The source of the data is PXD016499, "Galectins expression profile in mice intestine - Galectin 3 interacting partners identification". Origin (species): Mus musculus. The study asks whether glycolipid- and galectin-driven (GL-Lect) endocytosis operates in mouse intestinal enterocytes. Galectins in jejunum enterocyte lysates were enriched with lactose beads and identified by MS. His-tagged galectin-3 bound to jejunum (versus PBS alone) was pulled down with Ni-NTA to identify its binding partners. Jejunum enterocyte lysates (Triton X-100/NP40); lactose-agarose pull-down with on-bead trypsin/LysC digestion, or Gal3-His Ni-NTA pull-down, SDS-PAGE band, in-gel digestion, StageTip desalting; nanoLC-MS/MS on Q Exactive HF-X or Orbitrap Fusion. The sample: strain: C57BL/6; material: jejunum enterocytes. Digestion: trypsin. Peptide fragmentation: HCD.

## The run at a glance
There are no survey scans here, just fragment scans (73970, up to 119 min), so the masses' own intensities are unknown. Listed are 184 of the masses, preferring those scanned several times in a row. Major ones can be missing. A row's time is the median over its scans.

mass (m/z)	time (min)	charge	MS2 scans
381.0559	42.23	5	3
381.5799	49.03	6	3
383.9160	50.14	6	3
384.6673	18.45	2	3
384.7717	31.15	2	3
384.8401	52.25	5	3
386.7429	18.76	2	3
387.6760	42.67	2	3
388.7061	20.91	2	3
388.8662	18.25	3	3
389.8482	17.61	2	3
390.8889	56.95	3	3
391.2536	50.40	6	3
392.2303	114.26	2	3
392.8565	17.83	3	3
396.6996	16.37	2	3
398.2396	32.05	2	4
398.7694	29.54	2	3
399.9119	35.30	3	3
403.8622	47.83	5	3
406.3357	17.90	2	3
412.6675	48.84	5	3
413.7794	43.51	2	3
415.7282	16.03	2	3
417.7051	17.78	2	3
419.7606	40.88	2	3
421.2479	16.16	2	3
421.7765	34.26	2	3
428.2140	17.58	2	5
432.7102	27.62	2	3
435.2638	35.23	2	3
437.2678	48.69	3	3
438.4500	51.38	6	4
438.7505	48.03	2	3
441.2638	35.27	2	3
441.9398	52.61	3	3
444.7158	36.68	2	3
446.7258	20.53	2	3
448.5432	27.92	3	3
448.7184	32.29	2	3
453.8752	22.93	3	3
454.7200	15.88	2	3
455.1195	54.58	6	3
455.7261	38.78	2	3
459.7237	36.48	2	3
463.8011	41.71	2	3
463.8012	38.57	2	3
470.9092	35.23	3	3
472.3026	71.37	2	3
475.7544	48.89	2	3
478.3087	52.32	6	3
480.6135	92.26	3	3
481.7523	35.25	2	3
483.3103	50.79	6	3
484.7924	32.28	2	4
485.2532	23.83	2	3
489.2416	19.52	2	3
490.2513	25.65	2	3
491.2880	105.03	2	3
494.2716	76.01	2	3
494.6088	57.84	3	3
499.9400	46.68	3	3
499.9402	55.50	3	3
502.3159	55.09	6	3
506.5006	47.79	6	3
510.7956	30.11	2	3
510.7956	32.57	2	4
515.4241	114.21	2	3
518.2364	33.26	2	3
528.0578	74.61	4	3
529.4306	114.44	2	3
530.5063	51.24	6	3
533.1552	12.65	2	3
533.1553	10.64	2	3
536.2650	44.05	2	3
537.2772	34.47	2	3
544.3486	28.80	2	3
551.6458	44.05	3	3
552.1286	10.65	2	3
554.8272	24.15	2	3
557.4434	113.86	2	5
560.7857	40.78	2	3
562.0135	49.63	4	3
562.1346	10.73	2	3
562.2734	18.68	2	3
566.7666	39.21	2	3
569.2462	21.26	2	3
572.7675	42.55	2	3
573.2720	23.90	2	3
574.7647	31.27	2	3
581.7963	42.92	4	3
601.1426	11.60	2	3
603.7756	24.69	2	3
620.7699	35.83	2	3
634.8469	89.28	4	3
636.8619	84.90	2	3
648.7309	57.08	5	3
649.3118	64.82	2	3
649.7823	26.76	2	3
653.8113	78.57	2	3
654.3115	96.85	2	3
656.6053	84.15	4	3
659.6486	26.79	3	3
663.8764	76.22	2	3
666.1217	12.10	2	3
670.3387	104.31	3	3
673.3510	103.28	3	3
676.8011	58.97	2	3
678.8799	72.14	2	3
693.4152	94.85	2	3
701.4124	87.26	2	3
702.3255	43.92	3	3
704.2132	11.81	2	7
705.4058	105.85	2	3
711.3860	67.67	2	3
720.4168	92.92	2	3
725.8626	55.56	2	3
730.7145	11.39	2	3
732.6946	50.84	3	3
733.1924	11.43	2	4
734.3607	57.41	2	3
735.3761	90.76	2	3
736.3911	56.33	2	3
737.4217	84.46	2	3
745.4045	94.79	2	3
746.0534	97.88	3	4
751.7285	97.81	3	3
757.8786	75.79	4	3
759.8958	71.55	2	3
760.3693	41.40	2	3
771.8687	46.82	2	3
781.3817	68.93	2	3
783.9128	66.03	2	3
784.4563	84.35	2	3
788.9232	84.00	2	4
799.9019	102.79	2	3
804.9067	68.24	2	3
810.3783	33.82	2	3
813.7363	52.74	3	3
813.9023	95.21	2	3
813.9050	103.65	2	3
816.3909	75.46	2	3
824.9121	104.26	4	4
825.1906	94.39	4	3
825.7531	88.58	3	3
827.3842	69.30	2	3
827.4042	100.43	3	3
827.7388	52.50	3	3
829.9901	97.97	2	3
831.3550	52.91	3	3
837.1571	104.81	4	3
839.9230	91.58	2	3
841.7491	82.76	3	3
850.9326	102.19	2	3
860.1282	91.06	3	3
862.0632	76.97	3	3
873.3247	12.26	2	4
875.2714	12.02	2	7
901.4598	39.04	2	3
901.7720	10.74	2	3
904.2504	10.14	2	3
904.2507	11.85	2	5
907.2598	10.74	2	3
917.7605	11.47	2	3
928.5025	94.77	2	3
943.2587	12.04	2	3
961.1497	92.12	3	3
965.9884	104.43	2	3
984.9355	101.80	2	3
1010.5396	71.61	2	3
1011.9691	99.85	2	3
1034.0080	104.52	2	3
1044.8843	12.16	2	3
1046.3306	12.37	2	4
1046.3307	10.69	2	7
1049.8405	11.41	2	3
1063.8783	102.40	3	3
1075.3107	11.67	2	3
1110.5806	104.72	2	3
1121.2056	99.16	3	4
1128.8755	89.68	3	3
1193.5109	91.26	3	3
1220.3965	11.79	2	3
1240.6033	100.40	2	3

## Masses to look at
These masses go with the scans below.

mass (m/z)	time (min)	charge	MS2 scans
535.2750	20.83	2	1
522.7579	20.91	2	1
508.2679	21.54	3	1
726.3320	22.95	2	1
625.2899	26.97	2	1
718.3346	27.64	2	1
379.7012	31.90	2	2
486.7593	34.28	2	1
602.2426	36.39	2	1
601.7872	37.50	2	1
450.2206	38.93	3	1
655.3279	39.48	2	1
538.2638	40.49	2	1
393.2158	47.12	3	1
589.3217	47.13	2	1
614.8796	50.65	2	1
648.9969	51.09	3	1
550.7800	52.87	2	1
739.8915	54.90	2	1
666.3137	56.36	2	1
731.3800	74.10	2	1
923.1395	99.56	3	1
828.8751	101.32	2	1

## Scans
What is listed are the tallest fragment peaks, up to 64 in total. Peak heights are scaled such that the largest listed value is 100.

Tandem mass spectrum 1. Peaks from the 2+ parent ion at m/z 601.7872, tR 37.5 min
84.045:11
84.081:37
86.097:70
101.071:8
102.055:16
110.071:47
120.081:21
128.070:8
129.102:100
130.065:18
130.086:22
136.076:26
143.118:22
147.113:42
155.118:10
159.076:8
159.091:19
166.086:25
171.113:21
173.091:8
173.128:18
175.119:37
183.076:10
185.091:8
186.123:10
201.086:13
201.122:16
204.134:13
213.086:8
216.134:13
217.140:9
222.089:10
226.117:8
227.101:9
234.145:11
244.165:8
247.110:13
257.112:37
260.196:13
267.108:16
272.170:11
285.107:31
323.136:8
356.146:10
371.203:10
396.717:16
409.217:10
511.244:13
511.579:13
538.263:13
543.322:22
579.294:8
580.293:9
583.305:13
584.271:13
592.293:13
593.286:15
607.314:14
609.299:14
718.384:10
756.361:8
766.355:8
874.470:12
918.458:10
Interpretation: [Delta:H(2)C(2)]-EEAEALYHSK, 90%
Peak labels: 147.113 -> y1; 234.145 -> y2; 371.203 -> y3; 718.384 -> y6; 918.458 -> y8; 285.107 -> b2; 356.146 -> b3; 129.102 -> y1-18; 130.086 -> y1-17; 216.134 -> y2-18; 128.070 -> a1; 257.112 -> a2; 593.286 -> precursor-17^2; 84.045 -> E-18 immonium; 84.081 -> K-17 immonium; 86.097 -> L/I immonium; 102.055 -> E immonium; 110.071 -> H immonium; 136.076 -> Y immonium

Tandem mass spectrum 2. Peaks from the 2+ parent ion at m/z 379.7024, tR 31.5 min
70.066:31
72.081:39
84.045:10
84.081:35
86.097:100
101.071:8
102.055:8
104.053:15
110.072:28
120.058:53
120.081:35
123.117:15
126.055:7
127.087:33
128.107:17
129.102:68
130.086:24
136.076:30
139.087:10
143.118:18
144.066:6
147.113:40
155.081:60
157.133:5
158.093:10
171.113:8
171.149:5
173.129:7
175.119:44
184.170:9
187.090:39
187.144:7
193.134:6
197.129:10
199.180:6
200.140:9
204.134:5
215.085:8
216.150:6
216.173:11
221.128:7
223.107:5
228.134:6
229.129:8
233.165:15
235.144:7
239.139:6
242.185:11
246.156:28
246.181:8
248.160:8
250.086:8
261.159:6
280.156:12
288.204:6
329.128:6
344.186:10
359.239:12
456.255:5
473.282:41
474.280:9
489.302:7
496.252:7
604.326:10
Interpretation: [Delta:H(2)C(2)]-AGMNIAR, 85%
Peak labels: 175.119 -> y1; 246.156 -> y2; 359.239 -> y3; 473.282 -> y4; 604.326 -> y5; 155.081 -> b2; 158.093 -> y1-17; 229.129 -> y2-17; 456.255 -> y4-17; 70.066 -> a1; 127.087 -> a2; 86.097 -> L/I immonium; 104.053 -> M immonium

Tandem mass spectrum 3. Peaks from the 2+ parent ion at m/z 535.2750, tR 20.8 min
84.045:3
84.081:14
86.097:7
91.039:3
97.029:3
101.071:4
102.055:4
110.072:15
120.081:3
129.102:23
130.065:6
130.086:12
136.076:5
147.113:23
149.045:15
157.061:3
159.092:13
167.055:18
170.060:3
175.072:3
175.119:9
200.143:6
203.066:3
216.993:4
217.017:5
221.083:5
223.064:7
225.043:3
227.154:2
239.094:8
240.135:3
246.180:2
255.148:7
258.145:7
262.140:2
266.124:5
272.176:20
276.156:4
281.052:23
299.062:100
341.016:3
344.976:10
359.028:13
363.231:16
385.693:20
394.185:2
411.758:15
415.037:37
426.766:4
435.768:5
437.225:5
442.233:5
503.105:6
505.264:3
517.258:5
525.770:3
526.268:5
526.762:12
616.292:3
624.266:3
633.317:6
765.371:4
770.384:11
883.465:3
Interpretation: WLHQQTEK, 99%
Peak labels: 147.113 -> y1; 276.156 -> y2; 505.264 -> y4; 633.317 -> y5; 770.384 -> y6; 385.693 -> y6^2; 883.465 -> y7; 442.233 -> y7^2; 437.225 -> b3; 129.102 -> y1-18; 130.086 -> y1-17; 258.145 -> y2-18; 616.292 -> y5-17; 272.176 -> a2; 526.268 -> precursor-18^2; 526.762 -> precursor-17^2; 394.185 -> int HQQ; 84.045 -> E-18 immonium; 84.081 -> K-17 immonium; 86.097 -> L/I immonium; 101.071 -> Q immonium; 102.055 -> E immonium; 110.072 -> H immonium; 159.092 -> W immonium

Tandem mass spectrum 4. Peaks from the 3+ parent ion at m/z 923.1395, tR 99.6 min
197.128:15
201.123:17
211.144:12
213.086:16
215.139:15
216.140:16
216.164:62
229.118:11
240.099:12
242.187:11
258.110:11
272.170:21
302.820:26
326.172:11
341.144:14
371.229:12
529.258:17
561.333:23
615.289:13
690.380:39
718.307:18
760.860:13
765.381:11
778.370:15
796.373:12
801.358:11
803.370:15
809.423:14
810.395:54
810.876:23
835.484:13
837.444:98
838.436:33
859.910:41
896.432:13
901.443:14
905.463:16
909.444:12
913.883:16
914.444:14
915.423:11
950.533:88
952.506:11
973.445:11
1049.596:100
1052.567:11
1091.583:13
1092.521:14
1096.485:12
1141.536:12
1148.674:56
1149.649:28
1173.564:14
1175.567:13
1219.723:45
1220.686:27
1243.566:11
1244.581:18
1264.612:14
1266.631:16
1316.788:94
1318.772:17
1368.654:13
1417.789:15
Interpretation: IKEDEDDKTVM[Oxidation]DLAVVLFETATLR, 99%
Peak labels: 561.333 -> y5; 690.380 -> y6; 837.444 -> y7; 950.533 -> y8; 1049.596 -> y9; 1148.674 -> y10; 1219.723 -> y11; 242.187 -> b2; 371.229 -> b3; 615.289 -> b5; 973.445 -> b8; 1173.564 -> b10; 718.307 -> b12^2; 859.910 -> b15^2; 909.444 -> b16^2; 272.170 -> y5-18^2; 801.358 -> b14-18^2; 197.128 -> int TL-18; 201.123 -> int TV; 215.139 -> int TL; 229.118 -> int DL

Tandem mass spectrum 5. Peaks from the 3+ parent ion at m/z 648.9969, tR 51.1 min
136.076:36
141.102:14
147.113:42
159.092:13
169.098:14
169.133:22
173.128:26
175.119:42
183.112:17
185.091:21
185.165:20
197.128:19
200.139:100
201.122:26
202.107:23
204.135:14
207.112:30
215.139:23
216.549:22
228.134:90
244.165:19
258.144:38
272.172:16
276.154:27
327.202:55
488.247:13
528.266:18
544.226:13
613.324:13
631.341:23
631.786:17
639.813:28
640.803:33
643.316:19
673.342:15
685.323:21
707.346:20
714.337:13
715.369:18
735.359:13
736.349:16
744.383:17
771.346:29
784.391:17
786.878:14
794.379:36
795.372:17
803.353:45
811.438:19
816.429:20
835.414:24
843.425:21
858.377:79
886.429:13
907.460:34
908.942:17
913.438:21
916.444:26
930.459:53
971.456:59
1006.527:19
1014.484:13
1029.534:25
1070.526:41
Interpretation: KMLDAEDIVNTARPDEK, 99%
Peak labels: 147.113 -> y1; 276.154 -> y2; 715.369 -> y6; 816.429 -> y7; 930.459 -> y8; 1029.534 -> y9; 786.878 -> y14^2; 843.425 -> y15^2; 908.942 -> y16^2; 488.247 -> b4; 803.353 -> b7; 916.444 -> b8; 835.414 -> b15^2; 258.144 -> y2-18; 913.438 -> y8-17; 685.323 -> y12-17^2; 643.316 -> precursor-17^3; 327.202 -> int IVN

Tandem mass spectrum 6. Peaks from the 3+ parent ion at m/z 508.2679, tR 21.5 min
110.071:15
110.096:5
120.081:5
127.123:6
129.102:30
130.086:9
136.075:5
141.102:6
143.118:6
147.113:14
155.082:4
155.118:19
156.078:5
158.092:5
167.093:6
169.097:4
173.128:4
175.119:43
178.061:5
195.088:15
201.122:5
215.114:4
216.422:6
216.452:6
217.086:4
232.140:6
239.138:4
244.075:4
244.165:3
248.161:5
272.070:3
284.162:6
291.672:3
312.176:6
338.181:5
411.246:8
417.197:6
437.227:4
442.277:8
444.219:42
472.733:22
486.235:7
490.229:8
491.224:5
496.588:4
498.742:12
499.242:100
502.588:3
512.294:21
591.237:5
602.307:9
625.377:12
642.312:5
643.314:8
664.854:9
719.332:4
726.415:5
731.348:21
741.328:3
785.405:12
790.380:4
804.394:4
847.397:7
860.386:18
Interpretation: GHSKSIQC[Carbamidomethyl]LTVHR, 99%
Peak labels: 175.119 -> y1; 312.176 -> y2; 411.246 -> y3; 512.294 -> y4; 625.377 -> y5; 785.405 -> y6; 664.854 -> y11^2; 195.088 -> b2; 158.092 -> y1-17; 167.093 -> a2; 502.588 -> precursor-17^3; 338.181 -> int TVH; 110.071 -> H immonium

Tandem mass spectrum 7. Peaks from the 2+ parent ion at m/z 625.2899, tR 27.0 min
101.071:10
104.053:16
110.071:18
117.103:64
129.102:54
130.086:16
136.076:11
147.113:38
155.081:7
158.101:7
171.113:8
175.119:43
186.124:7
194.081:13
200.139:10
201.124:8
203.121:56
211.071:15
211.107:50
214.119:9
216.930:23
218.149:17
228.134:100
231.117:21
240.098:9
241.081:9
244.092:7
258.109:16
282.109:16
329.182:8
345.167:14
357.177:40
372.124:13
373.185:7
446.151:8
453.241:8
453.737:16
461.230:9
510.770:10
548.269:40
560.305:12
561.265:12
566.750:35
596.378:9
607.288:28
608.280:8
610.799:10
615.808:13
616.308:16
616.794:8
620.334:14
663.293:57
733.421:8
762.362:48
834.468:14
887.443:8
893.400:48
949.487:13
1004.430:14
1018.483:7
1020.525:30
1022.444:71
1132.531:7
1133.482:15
Interpretation: VQEMVDSNEAK, 99%
Peak labels: 147.113 -> y1; 218.149 -> y2; 461.230 -> y4; 548.269 -> y5; 663.293 -> y6; 762.362 -> y7; 893.400 -> y8; 1022.444 -> y9; 228.134 -> b2; 357.177 -> b3; 129.102 -> y1-18; 130.086 -> y1-17; 201.124 -> y2-17; 1004.430 -> y9-18; 1133.482 -> y10-17; 566.750 -> y10-18^2; 211.107 -> b2-17; 200.139 -> a2; 329.182 -> a3; 203.121 -> int MV-28; 231.117 -> int MV; 240.098 -> int QE-18; 244.092 -> int NE; 258.109 -> int QE; 446.151 -> int DSNE; 101.071 -> Q immonium; 104.053 -> M immonium

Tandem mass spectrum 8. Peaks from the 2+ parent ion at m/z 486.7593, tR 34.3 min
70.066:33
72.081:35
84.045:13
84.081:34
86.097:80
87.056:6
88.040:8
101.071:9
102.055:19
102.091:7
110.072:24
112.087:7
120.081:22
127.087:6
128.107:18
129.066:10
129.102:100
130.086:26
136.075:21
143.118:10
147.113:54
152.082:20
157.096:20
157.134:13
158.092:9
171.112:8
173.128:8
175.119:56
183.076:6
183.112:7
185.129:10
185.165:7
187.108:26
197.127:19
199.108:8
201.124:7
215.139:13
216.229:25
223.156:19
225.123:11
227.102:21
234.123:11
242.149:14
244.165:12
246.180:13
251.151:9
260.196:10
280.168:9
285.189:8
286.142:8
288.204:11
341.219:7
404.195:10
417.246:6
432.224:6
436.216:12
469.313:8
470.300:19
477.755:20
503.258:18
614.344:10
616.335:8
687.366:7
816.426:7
Interpretation: GVEALAQER, 99%
Peak labels: 175.119 -> y1; 432.224 -> y3; 503.258 -> y4; 616.335 -> y5; 687.366 -> y6; 816.426 -> y7; 157.096 -> b2; 286.142 -> b3; 158.092 -> y1-17; 129.102 -> a2; 477.755 -> precursor-18^2; 72.081 -> V immonium; 84.045 -> E-18 immonium; 86.097 -> L/I immonium; 101.071 -> Q immonium; 102.055 -> E immonium; 112.087 -> R-17 immonium

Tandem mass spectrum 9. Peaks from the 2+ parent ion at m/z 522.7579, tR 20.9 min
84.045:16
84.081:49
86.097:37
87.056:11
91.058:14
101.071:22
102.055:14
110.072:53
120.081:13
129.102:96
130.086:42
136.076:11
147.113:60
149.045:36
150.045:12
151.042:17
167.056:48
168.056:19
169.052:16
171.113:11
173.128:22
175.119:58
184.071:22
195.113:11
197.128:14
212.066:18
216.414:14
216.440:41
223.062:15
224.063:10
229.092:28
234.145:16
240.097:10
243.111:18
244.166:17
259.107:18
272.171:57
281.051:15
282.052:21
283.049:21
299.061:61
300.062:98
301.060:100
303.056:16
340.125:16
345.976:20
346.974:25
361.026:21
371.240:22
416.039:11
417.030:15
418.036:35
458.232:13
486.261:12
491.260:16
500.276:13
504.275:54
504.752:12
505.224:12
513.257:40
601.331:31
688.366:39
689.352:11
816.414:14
Interpretation: NNQSTEVPR, 99%
Peak labels: 175.119 -> y1; 272.171 -> y2; 371.240 -> y3; 500.276 -> y4; 601.331 -> y5; 688.366 -> y6; 816.414 -> y7; 229.092 -> b2; 212.066 -> b2-17; 340.125 -> b3-17; 87.056 -> a1; 84.045 -> E-18 immonium; 101.071 -> Q immonium; 102.055 -> E immonium

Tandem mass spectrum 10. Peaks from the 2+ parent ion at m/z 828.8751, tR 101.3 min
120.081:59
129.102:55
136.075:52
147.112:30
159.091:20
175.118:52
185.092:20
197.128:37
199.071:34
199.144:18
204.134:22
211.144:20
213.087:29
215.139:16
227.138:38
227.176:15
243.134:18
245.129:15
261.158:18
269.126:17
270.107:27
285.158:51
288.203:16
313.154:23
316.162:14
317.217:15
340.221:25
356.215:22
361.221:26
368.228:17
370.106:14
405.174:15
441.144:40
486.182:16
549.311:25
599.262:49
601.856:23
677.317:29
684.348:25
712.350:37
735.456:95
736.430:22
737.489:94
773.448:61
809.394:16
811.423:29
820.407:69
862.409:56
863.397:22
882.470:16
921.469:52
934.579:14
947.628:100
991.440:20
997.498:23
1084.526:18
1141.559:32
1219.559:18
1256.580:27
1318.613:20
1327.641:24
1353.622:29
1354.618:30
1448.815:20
Interpretation: DTSPDGYWWNFLR, 99%
Peak labels: 175.118 -> y1; 288.203 -> y2; 549.311 -> y4; 921.469 -> y6; 1084.526 -> y7; 1141.559 -> y8; 1256.580 -> y9; 1353.622 -> y10; 677.317 -> y10^2; 199.071 -> b2-18; 270.107 -> int PDG; 120.081 -> F immonium; 136.075 -> Y immonium; 159.091 -> W immonium; 1354.618 -> y10 iso1

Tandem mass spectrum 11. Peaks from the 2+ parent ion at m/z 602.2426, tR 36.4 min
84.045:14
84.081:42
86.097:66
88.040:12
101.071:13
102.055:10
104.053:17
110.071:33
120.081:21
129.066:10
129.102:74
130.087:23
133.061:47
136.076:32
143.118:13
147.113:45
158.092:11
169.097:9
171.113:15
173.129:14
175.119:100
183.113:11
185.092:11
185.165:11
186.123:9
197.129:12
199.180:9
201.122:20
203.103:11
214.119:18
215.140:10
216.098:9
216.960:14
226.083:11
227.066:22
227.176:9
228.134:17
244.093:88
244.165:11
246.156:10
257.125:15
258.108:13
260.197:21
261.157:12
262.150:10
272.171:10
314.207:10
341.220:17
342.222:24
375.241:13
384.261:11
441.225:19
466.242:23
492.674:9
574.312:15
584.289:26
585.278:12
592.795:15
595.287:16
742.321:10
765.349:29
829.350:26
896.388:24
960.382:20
Interpretation: DQMSM[Oxidation]EGFSR, 99%
Peak labels: 175.119 -> y1; 262.150 -> y2; 466.242 -> y4; 595.287 -> y5; 742.321 -> y6; 829.350 -> y7; 960.382 -> y8; 244.093 -> b2; 158.092 -> y1-17; 765.349 -> y7-64; 896.388 -> y8-64; 226.083 -> b2-18; 227.066 -> b2-17; 88.040 -> a1; 216.098 -> a2; 84.045 -> E-18 immonium; 101.071 -> Q immonium; 102.055 -> E immonium; 104.053 -> M immonium; 120.081 -> F immonium

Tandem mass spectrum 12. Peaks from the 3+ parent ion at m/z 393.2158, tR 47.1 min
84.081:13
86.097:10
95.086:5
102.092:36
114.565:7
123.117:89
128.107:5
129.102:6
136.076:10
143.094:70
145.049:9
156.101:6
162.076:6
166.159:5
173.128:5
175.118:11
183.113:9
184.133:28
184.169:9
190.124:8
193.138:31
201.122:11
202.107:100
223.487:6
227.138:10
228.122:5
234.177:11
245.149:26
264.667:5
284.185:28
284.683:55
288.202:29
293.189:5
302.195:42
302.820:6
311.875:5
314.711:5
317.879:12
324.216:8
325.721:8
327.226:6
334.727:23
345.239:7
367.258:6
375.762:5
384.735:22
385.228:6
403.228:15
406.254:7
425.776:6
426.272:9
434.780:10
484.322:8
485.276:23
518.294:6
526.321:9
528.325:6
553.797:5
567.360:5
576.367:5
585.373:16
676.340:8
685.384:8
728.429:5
Interpretation: AYRLDGVDLR, 90%
Peak labels: 175.118 -> y1; 288.202 -> y2; 403.228 -> y3; 553.797 -> y9^2; 676.340 -> b6; 86.097 -> L/I immonium; 136.076 -> Y immonium

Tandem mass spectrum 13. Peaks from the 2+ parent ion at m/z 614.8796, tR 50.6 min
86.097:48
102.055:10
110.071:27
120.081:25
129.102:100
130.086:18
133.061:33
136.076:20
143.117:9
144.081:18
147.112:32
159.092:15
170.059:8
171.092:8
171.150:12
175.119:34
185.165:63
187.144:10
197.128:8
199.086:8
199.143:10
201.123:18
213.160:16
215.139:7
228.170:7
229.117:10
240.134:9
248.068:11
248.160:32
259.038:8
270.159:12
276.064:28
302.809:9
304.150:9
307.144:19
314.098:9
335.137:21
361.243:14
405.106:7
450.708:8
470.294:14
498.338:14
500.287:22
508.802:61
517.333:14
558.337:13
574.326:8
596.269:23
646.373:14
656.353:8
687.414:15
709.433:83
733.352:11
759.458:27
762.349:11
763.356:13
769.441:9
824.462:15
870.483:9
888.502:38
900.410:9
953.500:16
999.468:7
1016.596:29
Interpretation: LVKELEGVITK, 99%
Peak labels: 147.112 -> y1; 248.160 -> y2; 361.243 -> y3; 517.333 -> y5; 646.373 -> y6; 759.458 -> y7; 888.502 -> y8; 1016.596 -> y9; 508.802 -> y9^2; 558.337 -> y10^2; 213.160 -> b2; 470.294 -> b4; 769.441 -> b7; 129.102 -> y1-18; 130.086 -> y1-17; 870.483 -> y8-18; 500.287 -> y9-17^2; 185.165 -> a2; 86.097 -> L/I immonium; 102.055 -> E immonium
Another precursor seems to contribute: DC[Carbamidomethyl]EDPNPLIR (2+), giving 175.119 -> y1; 276.064 -> b2; 405.106 -> b3; 498.338 -> y4; 709.433 -> y6; 824.462 -> y7; 953.500 -> y8

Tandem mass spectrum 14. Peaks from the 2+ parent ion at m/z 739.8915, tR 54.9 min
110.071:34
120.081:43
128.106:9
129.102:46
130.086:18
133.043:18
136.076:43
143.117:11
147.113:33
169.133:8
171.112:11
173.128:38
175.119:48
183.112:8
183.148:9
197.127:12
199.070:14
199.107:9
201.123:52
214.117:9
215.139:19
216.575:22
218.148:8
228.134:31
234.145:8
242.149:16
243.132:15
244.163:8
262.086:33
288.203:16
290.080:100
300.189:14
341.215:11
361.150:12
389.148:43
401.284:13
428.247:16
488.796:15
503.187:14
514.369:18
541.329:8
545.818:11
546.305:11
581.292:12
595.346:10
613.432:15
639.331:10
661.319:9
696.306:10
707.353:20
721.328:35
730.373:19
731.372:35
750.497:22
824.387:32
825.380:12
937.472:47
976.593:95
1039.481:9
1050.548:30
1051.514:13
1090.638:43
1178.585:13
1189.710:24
Interpretation: C[Carbamidomethyl]EVNPEHVILLR, 99%
Peak labels: 175.119 -> y1; 288.203 -> y2; 401.284 -> y3; 514.369 -> y4; 613.432 -> y5; 750.497 -> y6; 976.593 -> y8; 488.796 -> y8^2; 1090.638 -> y9; 545.818 -> y9^2; 1189.710 -> y10; 595.346 -> y10^2; 290.080 -> b2; 389.148 -> b3; 503.187 -> b4; 133.043 -> a1; 262.086 -> a2; 361.150 -> a3; 731.372 -> precursor-17^2; 214.117 -> int VN; 110.071 -> H immonium
Another precursor seems to contribute: SIVQIIYDENRK (2+), giving 147.113 -> y1; 201.123 -> b2; 300.189 -> b3; 428.247 -> b4; 541.329 -> b5; 661.319 -> y5; 824.387 -> y6; 937.472 -> y7; 1050.548 -> y8

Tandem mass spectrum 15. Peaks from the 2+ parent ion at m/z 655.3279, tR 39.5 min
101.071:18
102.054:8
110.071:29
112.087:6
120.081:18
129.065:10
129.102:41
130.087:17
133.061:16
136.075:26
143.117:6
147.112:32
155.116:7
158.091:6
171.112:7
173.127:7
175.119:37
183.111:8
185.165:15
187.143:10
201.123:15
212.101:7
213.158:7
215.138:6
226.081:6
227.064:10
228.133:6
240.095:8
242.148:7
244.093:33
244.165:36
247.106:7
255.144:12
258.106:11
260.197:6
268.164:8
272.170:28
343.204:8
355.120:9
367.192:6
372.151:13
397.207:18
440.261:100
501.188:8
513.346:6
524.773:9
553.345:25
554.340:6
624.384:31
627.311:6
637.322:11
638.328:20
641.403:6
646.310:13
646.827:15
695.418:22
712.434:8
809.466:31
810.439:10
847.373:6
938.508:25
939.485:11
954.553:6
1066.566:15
Interpretation: DQQENAALPAPR, 99%
Peak labels: 175.119 -> y1; 272.170 -> y2; 343.204 -> y3; 440.261 -> y4; 553.345 -> y5; 624.384 -> y6; 695.418 -> y7; 809.466 -> y8; 938.508 -> y9; 1066.566 -> y10; 244.093 -> b2; 372.151 -> b3; 501.188 -> b4; 158.091 -> y1-17; 255.144 -> y2-17; 524.773 -> y10-18^2; 226.081 -> b2-18; 227.064 -> b2-17; 355.120 -> b3-17; 646.310 -> precursor-18^2; 240.095 -> int QE-18; 258.106 -> int QE; 101.071 -> Q immonium; 102.054 -> E immonium; 112.087 -> R-17 immonium

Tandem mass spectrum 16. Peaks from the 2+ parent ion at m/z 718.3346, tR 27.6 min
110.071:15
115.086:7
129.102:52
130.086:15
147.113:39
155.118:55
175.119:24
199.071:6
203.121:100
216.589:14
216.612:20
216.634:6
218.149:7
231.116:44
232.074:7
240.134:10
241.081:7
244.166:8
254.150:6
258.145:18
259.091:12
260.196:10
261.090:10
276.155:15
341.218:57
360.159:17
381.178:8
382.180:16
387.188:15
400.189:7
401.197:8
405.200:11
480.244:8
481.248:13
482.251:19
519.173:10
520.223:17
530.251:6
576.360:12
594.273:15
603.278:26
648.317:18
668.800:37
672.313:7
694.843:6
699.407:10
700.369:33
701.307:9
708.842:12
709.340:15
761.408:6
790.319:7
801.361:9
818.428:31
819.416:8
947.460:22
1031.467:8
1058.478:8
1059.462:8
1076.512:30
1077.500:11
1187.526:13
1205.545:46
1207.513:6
Interpretation: VMEEEGLKDEEK, 99%
Peak labels: 147.113 -> y1; 276.155 -> y2; 405.200 -> y3; 520.223 -> y4; 648.317 -> y5; 761.408 -> y6; 818.428 -> y7; 947.460 -> y8; 1076.512 -> y9; 1205.545 -> y10; 603.278 -> y10^2; 668.800 -> y11^2; 231.116 -> b2; 360.159 -> b3; 1031.467 -> b9; 129.102 -> y1-18; 130.086 -> y1-17; 258.145 -> y2-18; 387.188 -> y3-18; 401.197 -> y7-17^2; 530.251 -> y9-17^2; 1187.526 -> y10-18; 594.273 -> y10-18^2; 203.121 -> a2; 709.340 -> precursor-18^2; 241.081 -> int EE-18; 259.091 -> int EE; 261.090 -> int ME; 519.173 -> int MEEE

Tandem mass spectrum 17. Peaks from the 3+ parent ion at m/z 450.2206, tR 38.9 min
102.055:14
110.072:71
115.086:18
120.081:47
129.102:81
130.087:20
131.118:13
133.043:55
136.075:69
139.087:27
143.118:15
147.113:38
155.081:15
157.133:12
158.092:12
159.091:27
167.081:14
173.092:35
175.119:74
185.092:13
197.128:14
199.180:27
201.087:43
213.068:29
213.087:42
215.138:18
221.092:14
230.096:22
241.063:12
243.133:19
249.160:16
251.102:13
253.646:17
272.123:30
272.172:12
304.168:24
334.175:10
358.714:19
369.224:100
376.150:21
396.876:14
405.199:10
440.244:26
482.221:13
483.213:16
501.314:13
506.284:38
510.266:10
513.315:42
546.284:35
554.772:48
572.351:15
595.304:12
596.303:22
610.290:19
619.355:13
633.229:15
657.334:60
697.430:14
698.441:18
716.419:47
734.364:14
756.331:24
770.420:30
Interpretation: C[Carbamidomethyl]PPDYPIHPPR, 99%
Peak labels: 175.119 -> y1; 272.172 -> y2; 369.224 -> y3; 506.284 -> y4; 253.646 -> y4^2; 716.419 -> y6; 358.714 -> y6^2; 440.244 -> y7^2; 546.284 -> y9^2; 396.876 -> y10^3; 633.229 -> b5; 158.092 -> y1-17; 133.043 -> a1; 230.096 -> a2; 376.150 -> int PDY; 110.072 -> H immonium; 136.075 -> Y immonium

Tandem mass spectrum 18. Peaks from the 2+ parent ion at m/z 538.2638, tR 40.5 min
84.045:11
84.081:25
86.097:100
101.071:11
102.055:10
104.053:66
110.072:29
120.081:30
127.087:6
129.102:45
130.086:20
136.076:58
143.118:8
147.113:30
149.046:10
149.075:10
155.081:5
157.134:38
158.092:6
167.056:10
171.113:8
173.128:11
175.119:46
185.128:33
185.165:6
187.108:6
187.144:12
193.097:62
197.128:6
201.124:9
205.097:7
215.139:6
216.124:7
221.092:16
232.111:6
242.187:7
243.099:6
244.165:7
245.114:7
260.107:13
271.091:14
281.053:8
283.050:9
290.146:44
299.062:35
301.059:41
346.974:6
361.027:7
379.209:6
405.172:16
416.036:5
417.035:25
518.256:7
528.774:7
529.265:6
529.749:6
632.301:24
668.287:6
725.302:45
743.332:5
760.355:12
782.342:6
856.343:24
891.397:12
Interpretation: LAMQNLN[Deamidated]DR, 99%
Peak labels: 175.119 -> y1; 290.146 -> y2; 405.172 -> y3; 518.256 -> y4; 632.301 -> y5; 760.355 -> y6; 891.397 -> y7; 185.128 -> b2; 158.092 -> y1-17; 743.332 -> y6-17; 157.134 -> a2; 529.265 -> precursor-18^2; 529.749 -> precursor-17^2; 84.045 -> Q-17 immonium; 86.097 -> L/I immonium; 101.071 -> Q immonium; 104.053 -> M immonium

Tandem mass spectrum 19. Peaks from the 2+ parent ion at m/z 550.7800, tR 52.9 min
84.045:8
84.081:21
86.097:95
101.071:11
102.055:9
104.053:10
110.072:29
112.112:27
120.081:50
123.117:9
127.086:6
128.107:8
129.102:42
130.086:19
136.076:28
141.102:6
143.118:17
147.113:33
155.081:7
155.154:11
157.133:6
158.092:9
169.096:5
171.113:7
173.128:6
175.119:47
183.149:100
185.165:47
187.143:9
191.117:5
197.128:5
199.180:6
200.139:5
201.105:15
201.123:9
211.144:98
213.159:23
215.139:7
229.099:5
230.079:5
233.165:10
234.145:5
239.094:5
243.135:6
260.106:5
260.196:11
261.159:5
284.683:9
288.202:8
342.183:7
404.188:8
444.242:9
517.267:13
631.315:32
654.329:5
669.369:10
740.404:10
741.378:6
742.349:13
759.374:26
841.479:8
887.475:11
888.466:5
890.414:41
Interpretation: [Delta:H(2)C(2)]-LAMQNLNDR, 85%
Peak labels: 175.119 -> y1; 404.188 -> y3; 517.267 -> y4; 631.315 -> y5; 759.374 -> y6; 890.414 -> y7; 211.144 -> b2; 342.183 -> b3; 158.092 -> y1-17; 742.349 -> y6-17; 112.112 -> a1; 183.149 -> a2; 260.106 -> int MQ; 84.045 -> Q-17 immonium; 86.097 -> L/I immonium; 101.071 -> Q immonium; 104.053 -> M immonium

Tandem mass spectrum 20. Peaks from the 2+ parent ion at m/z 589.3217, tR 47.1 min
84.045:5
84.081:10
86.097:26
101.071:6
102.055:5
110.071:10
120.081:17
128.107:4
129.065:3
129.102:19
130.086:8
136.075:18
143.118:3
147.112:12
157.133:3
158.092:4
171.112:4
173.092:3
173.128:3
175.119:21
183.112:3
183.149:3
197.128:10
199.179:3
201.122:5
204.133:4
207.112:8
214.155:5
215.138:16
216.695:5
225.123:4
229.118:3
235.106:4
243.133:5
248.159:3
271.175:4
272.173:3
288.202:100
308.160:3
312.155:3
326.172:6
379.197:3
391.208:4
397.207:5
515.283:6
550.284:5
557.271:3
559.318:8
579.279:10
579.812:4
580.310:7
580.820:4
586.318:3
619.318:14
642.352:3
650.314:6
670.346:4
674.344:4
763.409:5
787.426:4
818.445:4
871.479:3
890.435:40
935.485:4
Interpretation: AYRLDGVDLR, 99%
Peak labels: 175.119 -> y1; 288.202 -> y2; 559.318 -> y5; 674.344 -> y6; 787.426 -> y7; 235.106 -> b2; 391.208 -> b3; 619.318 -> b5; 890.435 -> b8; 158.092 -> y1-17; 271.175 -> y2-17; 207.112 -> a2; 580.310 -> precursor-18^2; 201.122 -> int LD-28; 229.118 -> int LD; 86.097 -> L/I immonium; 136.075 -> Y immonium

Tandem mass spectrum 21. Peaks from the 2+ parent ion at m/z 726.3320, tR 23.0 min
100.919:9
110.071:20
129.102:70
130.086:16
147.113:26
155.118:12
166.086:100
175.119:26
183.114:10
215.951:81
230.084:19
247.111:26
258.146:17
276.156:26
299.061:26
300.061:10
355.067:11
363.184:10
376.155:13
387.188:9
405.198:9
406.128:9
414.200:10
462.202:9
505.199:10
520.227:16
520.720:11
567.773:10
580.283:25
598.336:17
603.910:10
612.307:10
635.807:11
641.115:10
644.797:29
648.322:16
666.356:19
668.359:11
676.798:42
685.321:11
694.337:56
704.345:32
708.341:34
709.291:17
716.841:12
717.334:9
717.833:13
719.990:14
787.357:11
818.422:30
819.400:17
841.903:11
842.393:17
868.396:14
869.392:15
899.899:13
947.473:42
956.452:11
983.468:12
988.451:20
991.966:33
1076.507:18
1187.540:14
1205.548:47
Against scan 16, this peptide measures about 15.99 Da heavier. Shared peaks include scan 16's y2, y3, y4, y5, y7, y8, y9 and y10. Shifted by that mass, divided by the ion's charge: that scan's b2 to 247.111, b3 to 376.155, y11^2 to 676.798.
Interpretation: VM[Oxidation]EEEGLKDEEK, 99%
Peak labels: 147.113 -> y1; 276.156 -> y2; 405.198 -> y3; 520.227 -> y4; 648.322 -> y5; 818.422 -> y7; 947.473 -> y8; 1076.507 -> y9; 1205.548 -> y10; 676.798 -> y11^2; 247.111 -> b2; 376.155 -> b3; 505.199 -> b4; 129.102 -> y1-18; 130.086 -> y1-17; 258.146 -> y2-18; 387.188 -> y3-18; 1187.540 -> y10-18; 644.797 -> y11-64^2; 183.114 -> b2-64; 983.468 -> b9-64; 694.337 -> precursor-64^2; 717.334 -> precursor-18^2; 717.833 -> precursor-17^2; 406.128 -> int M[Oxidation]EE

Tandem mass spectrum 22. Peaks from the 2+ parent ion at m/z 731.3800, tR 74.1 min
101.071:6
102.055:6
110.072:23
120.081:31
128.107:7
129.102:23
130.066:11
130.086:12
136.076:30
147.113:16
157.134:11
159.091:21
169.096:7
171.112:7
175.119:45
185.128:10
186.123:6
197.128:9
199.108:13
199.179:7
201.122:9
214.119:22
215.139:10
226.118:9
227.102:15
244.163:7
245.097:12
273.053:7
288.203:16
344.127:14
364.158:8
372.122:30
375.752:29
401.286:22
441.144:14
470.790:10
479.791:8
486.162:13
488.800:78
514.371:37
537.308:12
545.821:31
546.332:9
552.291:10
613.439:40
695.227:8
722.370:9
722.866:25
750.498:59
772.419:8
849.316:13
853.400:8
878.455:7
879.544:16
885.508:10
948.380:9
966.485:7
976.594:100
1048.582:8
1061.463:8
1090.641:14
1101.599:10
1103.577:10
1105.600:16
Compared with scan 14, this peptide measures about 17.02 Da lighter. The peaks in common include that scan's y3, y4, y5, y6, y8, y8^2, y9 and y9^2. Shifted by that mass: that scan's b2 to 273.053, b3 to 372.122, b4 to 486.162.
Interpretation: C[Pyro-carbamidomethyl]EVNPEHVILLR, 75%
Peak labels: 175.119 -> y1; 288.203 -> y2; 401.286 -> y3; 514.371 -> y4; 613.439 -> y5; 750.498 -> y6; 375.752 -> y6^2; 879.544 -> y7; 976.594 -> y8; 488.800 -> y8^2; 1090.641 -> y9; 545.821 -> y9^2; 273.053 -> b2; 372.122 -> b3; 486.162 -> b4; 849.316 -> b7; 948.380 -> b8; 1061.463 -> b9; 479.791 -> y8-18^2; 537.308 -> y9-17^2; 695.227 -> b6-17; 344.127 -> a3; 722.370 -> precursor-18^2; 722.866 -> precursor-17^2; 186.123 -> int VN-28; 199.108 -> int PE-28; 214.119 -> int VN; 227.102 -> int PE; 364.158 -> int PEH; 102.055 -> E immonium; 110.072 -> H immonium

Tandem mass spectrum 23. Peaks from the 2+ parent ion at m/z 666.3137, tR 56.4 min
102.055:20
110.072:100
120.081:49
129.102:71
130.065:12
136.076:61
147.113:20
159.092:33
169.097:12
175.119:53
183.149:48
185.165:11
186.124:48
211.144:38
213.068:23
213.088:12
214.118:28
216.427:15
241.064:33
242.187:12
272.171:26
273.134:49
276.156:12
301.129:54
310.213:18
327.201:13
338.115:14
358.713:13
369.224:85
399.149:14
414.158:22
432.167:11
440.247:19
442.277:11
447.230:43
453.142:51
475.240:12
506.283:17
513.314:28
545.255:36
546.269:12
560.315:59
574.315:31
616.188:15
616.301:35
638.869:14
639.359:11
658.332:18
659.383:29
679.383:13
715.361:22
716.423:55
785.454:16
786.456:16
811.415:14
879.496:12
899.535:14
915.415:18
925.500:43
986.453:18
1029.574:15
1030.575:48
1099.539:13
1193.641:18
Relative to scan 17, the neutral mass is about 17.03 Da lighter. Recurring here: that scan's y1, y2, y3, y4, y6, y6^2 and y7^2.
Interpretation: C[Pyro-carbamidomethyl]PPDYPIHPPR, 75%
Peak labels: 175.119 -> y1; 272.171 -> y2; 369.224 -> y3; 506.283 -> y4; 716.423 -> y6; 358.713 -> y6^2; 879.496 -> y7; 440.247 -> y7^2; 241.064 -> b2; 338.115 -> b3; 453.142 -> b4; 213.068 -> a2; 110.072 -> H immonium; 136.076 -> Y immonium

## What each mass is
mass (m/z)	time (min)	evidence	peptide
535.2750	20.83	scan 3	WLHQQTEK
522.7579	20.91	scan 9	NNQSTEVPR
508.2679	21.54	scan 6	GHSKSIQC[Carbamidomethyl]LTVHR
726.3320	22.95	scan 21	VM[Oxidation]EEEGLKDEEK
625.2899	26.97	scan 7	VQEMVDSNEAK
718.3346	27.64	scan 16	VMEEEGLKDEEK
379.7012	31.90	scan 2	[Delta:H(2)C(2)]-AGMNIAR
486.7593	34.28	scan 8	GVEALAQER
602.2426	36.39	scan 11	DQMSM[Oxidation]EGFSR
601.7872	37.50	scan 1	[Delta:H(2)C(2)]-EEAEALYHSK
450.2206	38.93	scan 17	C[Carbamidomethyl]PPDYPIHPPR
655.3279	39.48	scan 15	DQQENAALPAPR
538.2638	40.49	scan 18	LAMQNLN[Deamidated]DR
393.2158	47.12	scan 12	AYRLDGVDLR
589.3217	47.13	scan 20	AYRLDGVDLR
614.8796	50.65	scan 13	LVKELEGVITK
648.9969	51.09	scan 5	KMLDAEDIVNTARPDEK
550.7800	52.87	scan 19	[Delta:H(2)C(2)]-LAMQNLNDR
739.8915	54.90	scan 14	C[Carbamidomethyl]EVNPEHVILLR
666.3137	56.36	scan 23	C[Pyro-carbamidomethyl]PPDYPIHPPR (uncertain)
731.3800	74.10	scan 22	C[Pyro-carbamidomethyl]EVNPEHVILLR (uncertain)
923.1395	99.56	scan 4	IKEDEDDKTVM[Oxidation]DLAVVLFETATLR
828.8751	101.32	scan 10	DTSPDGYWWNFLR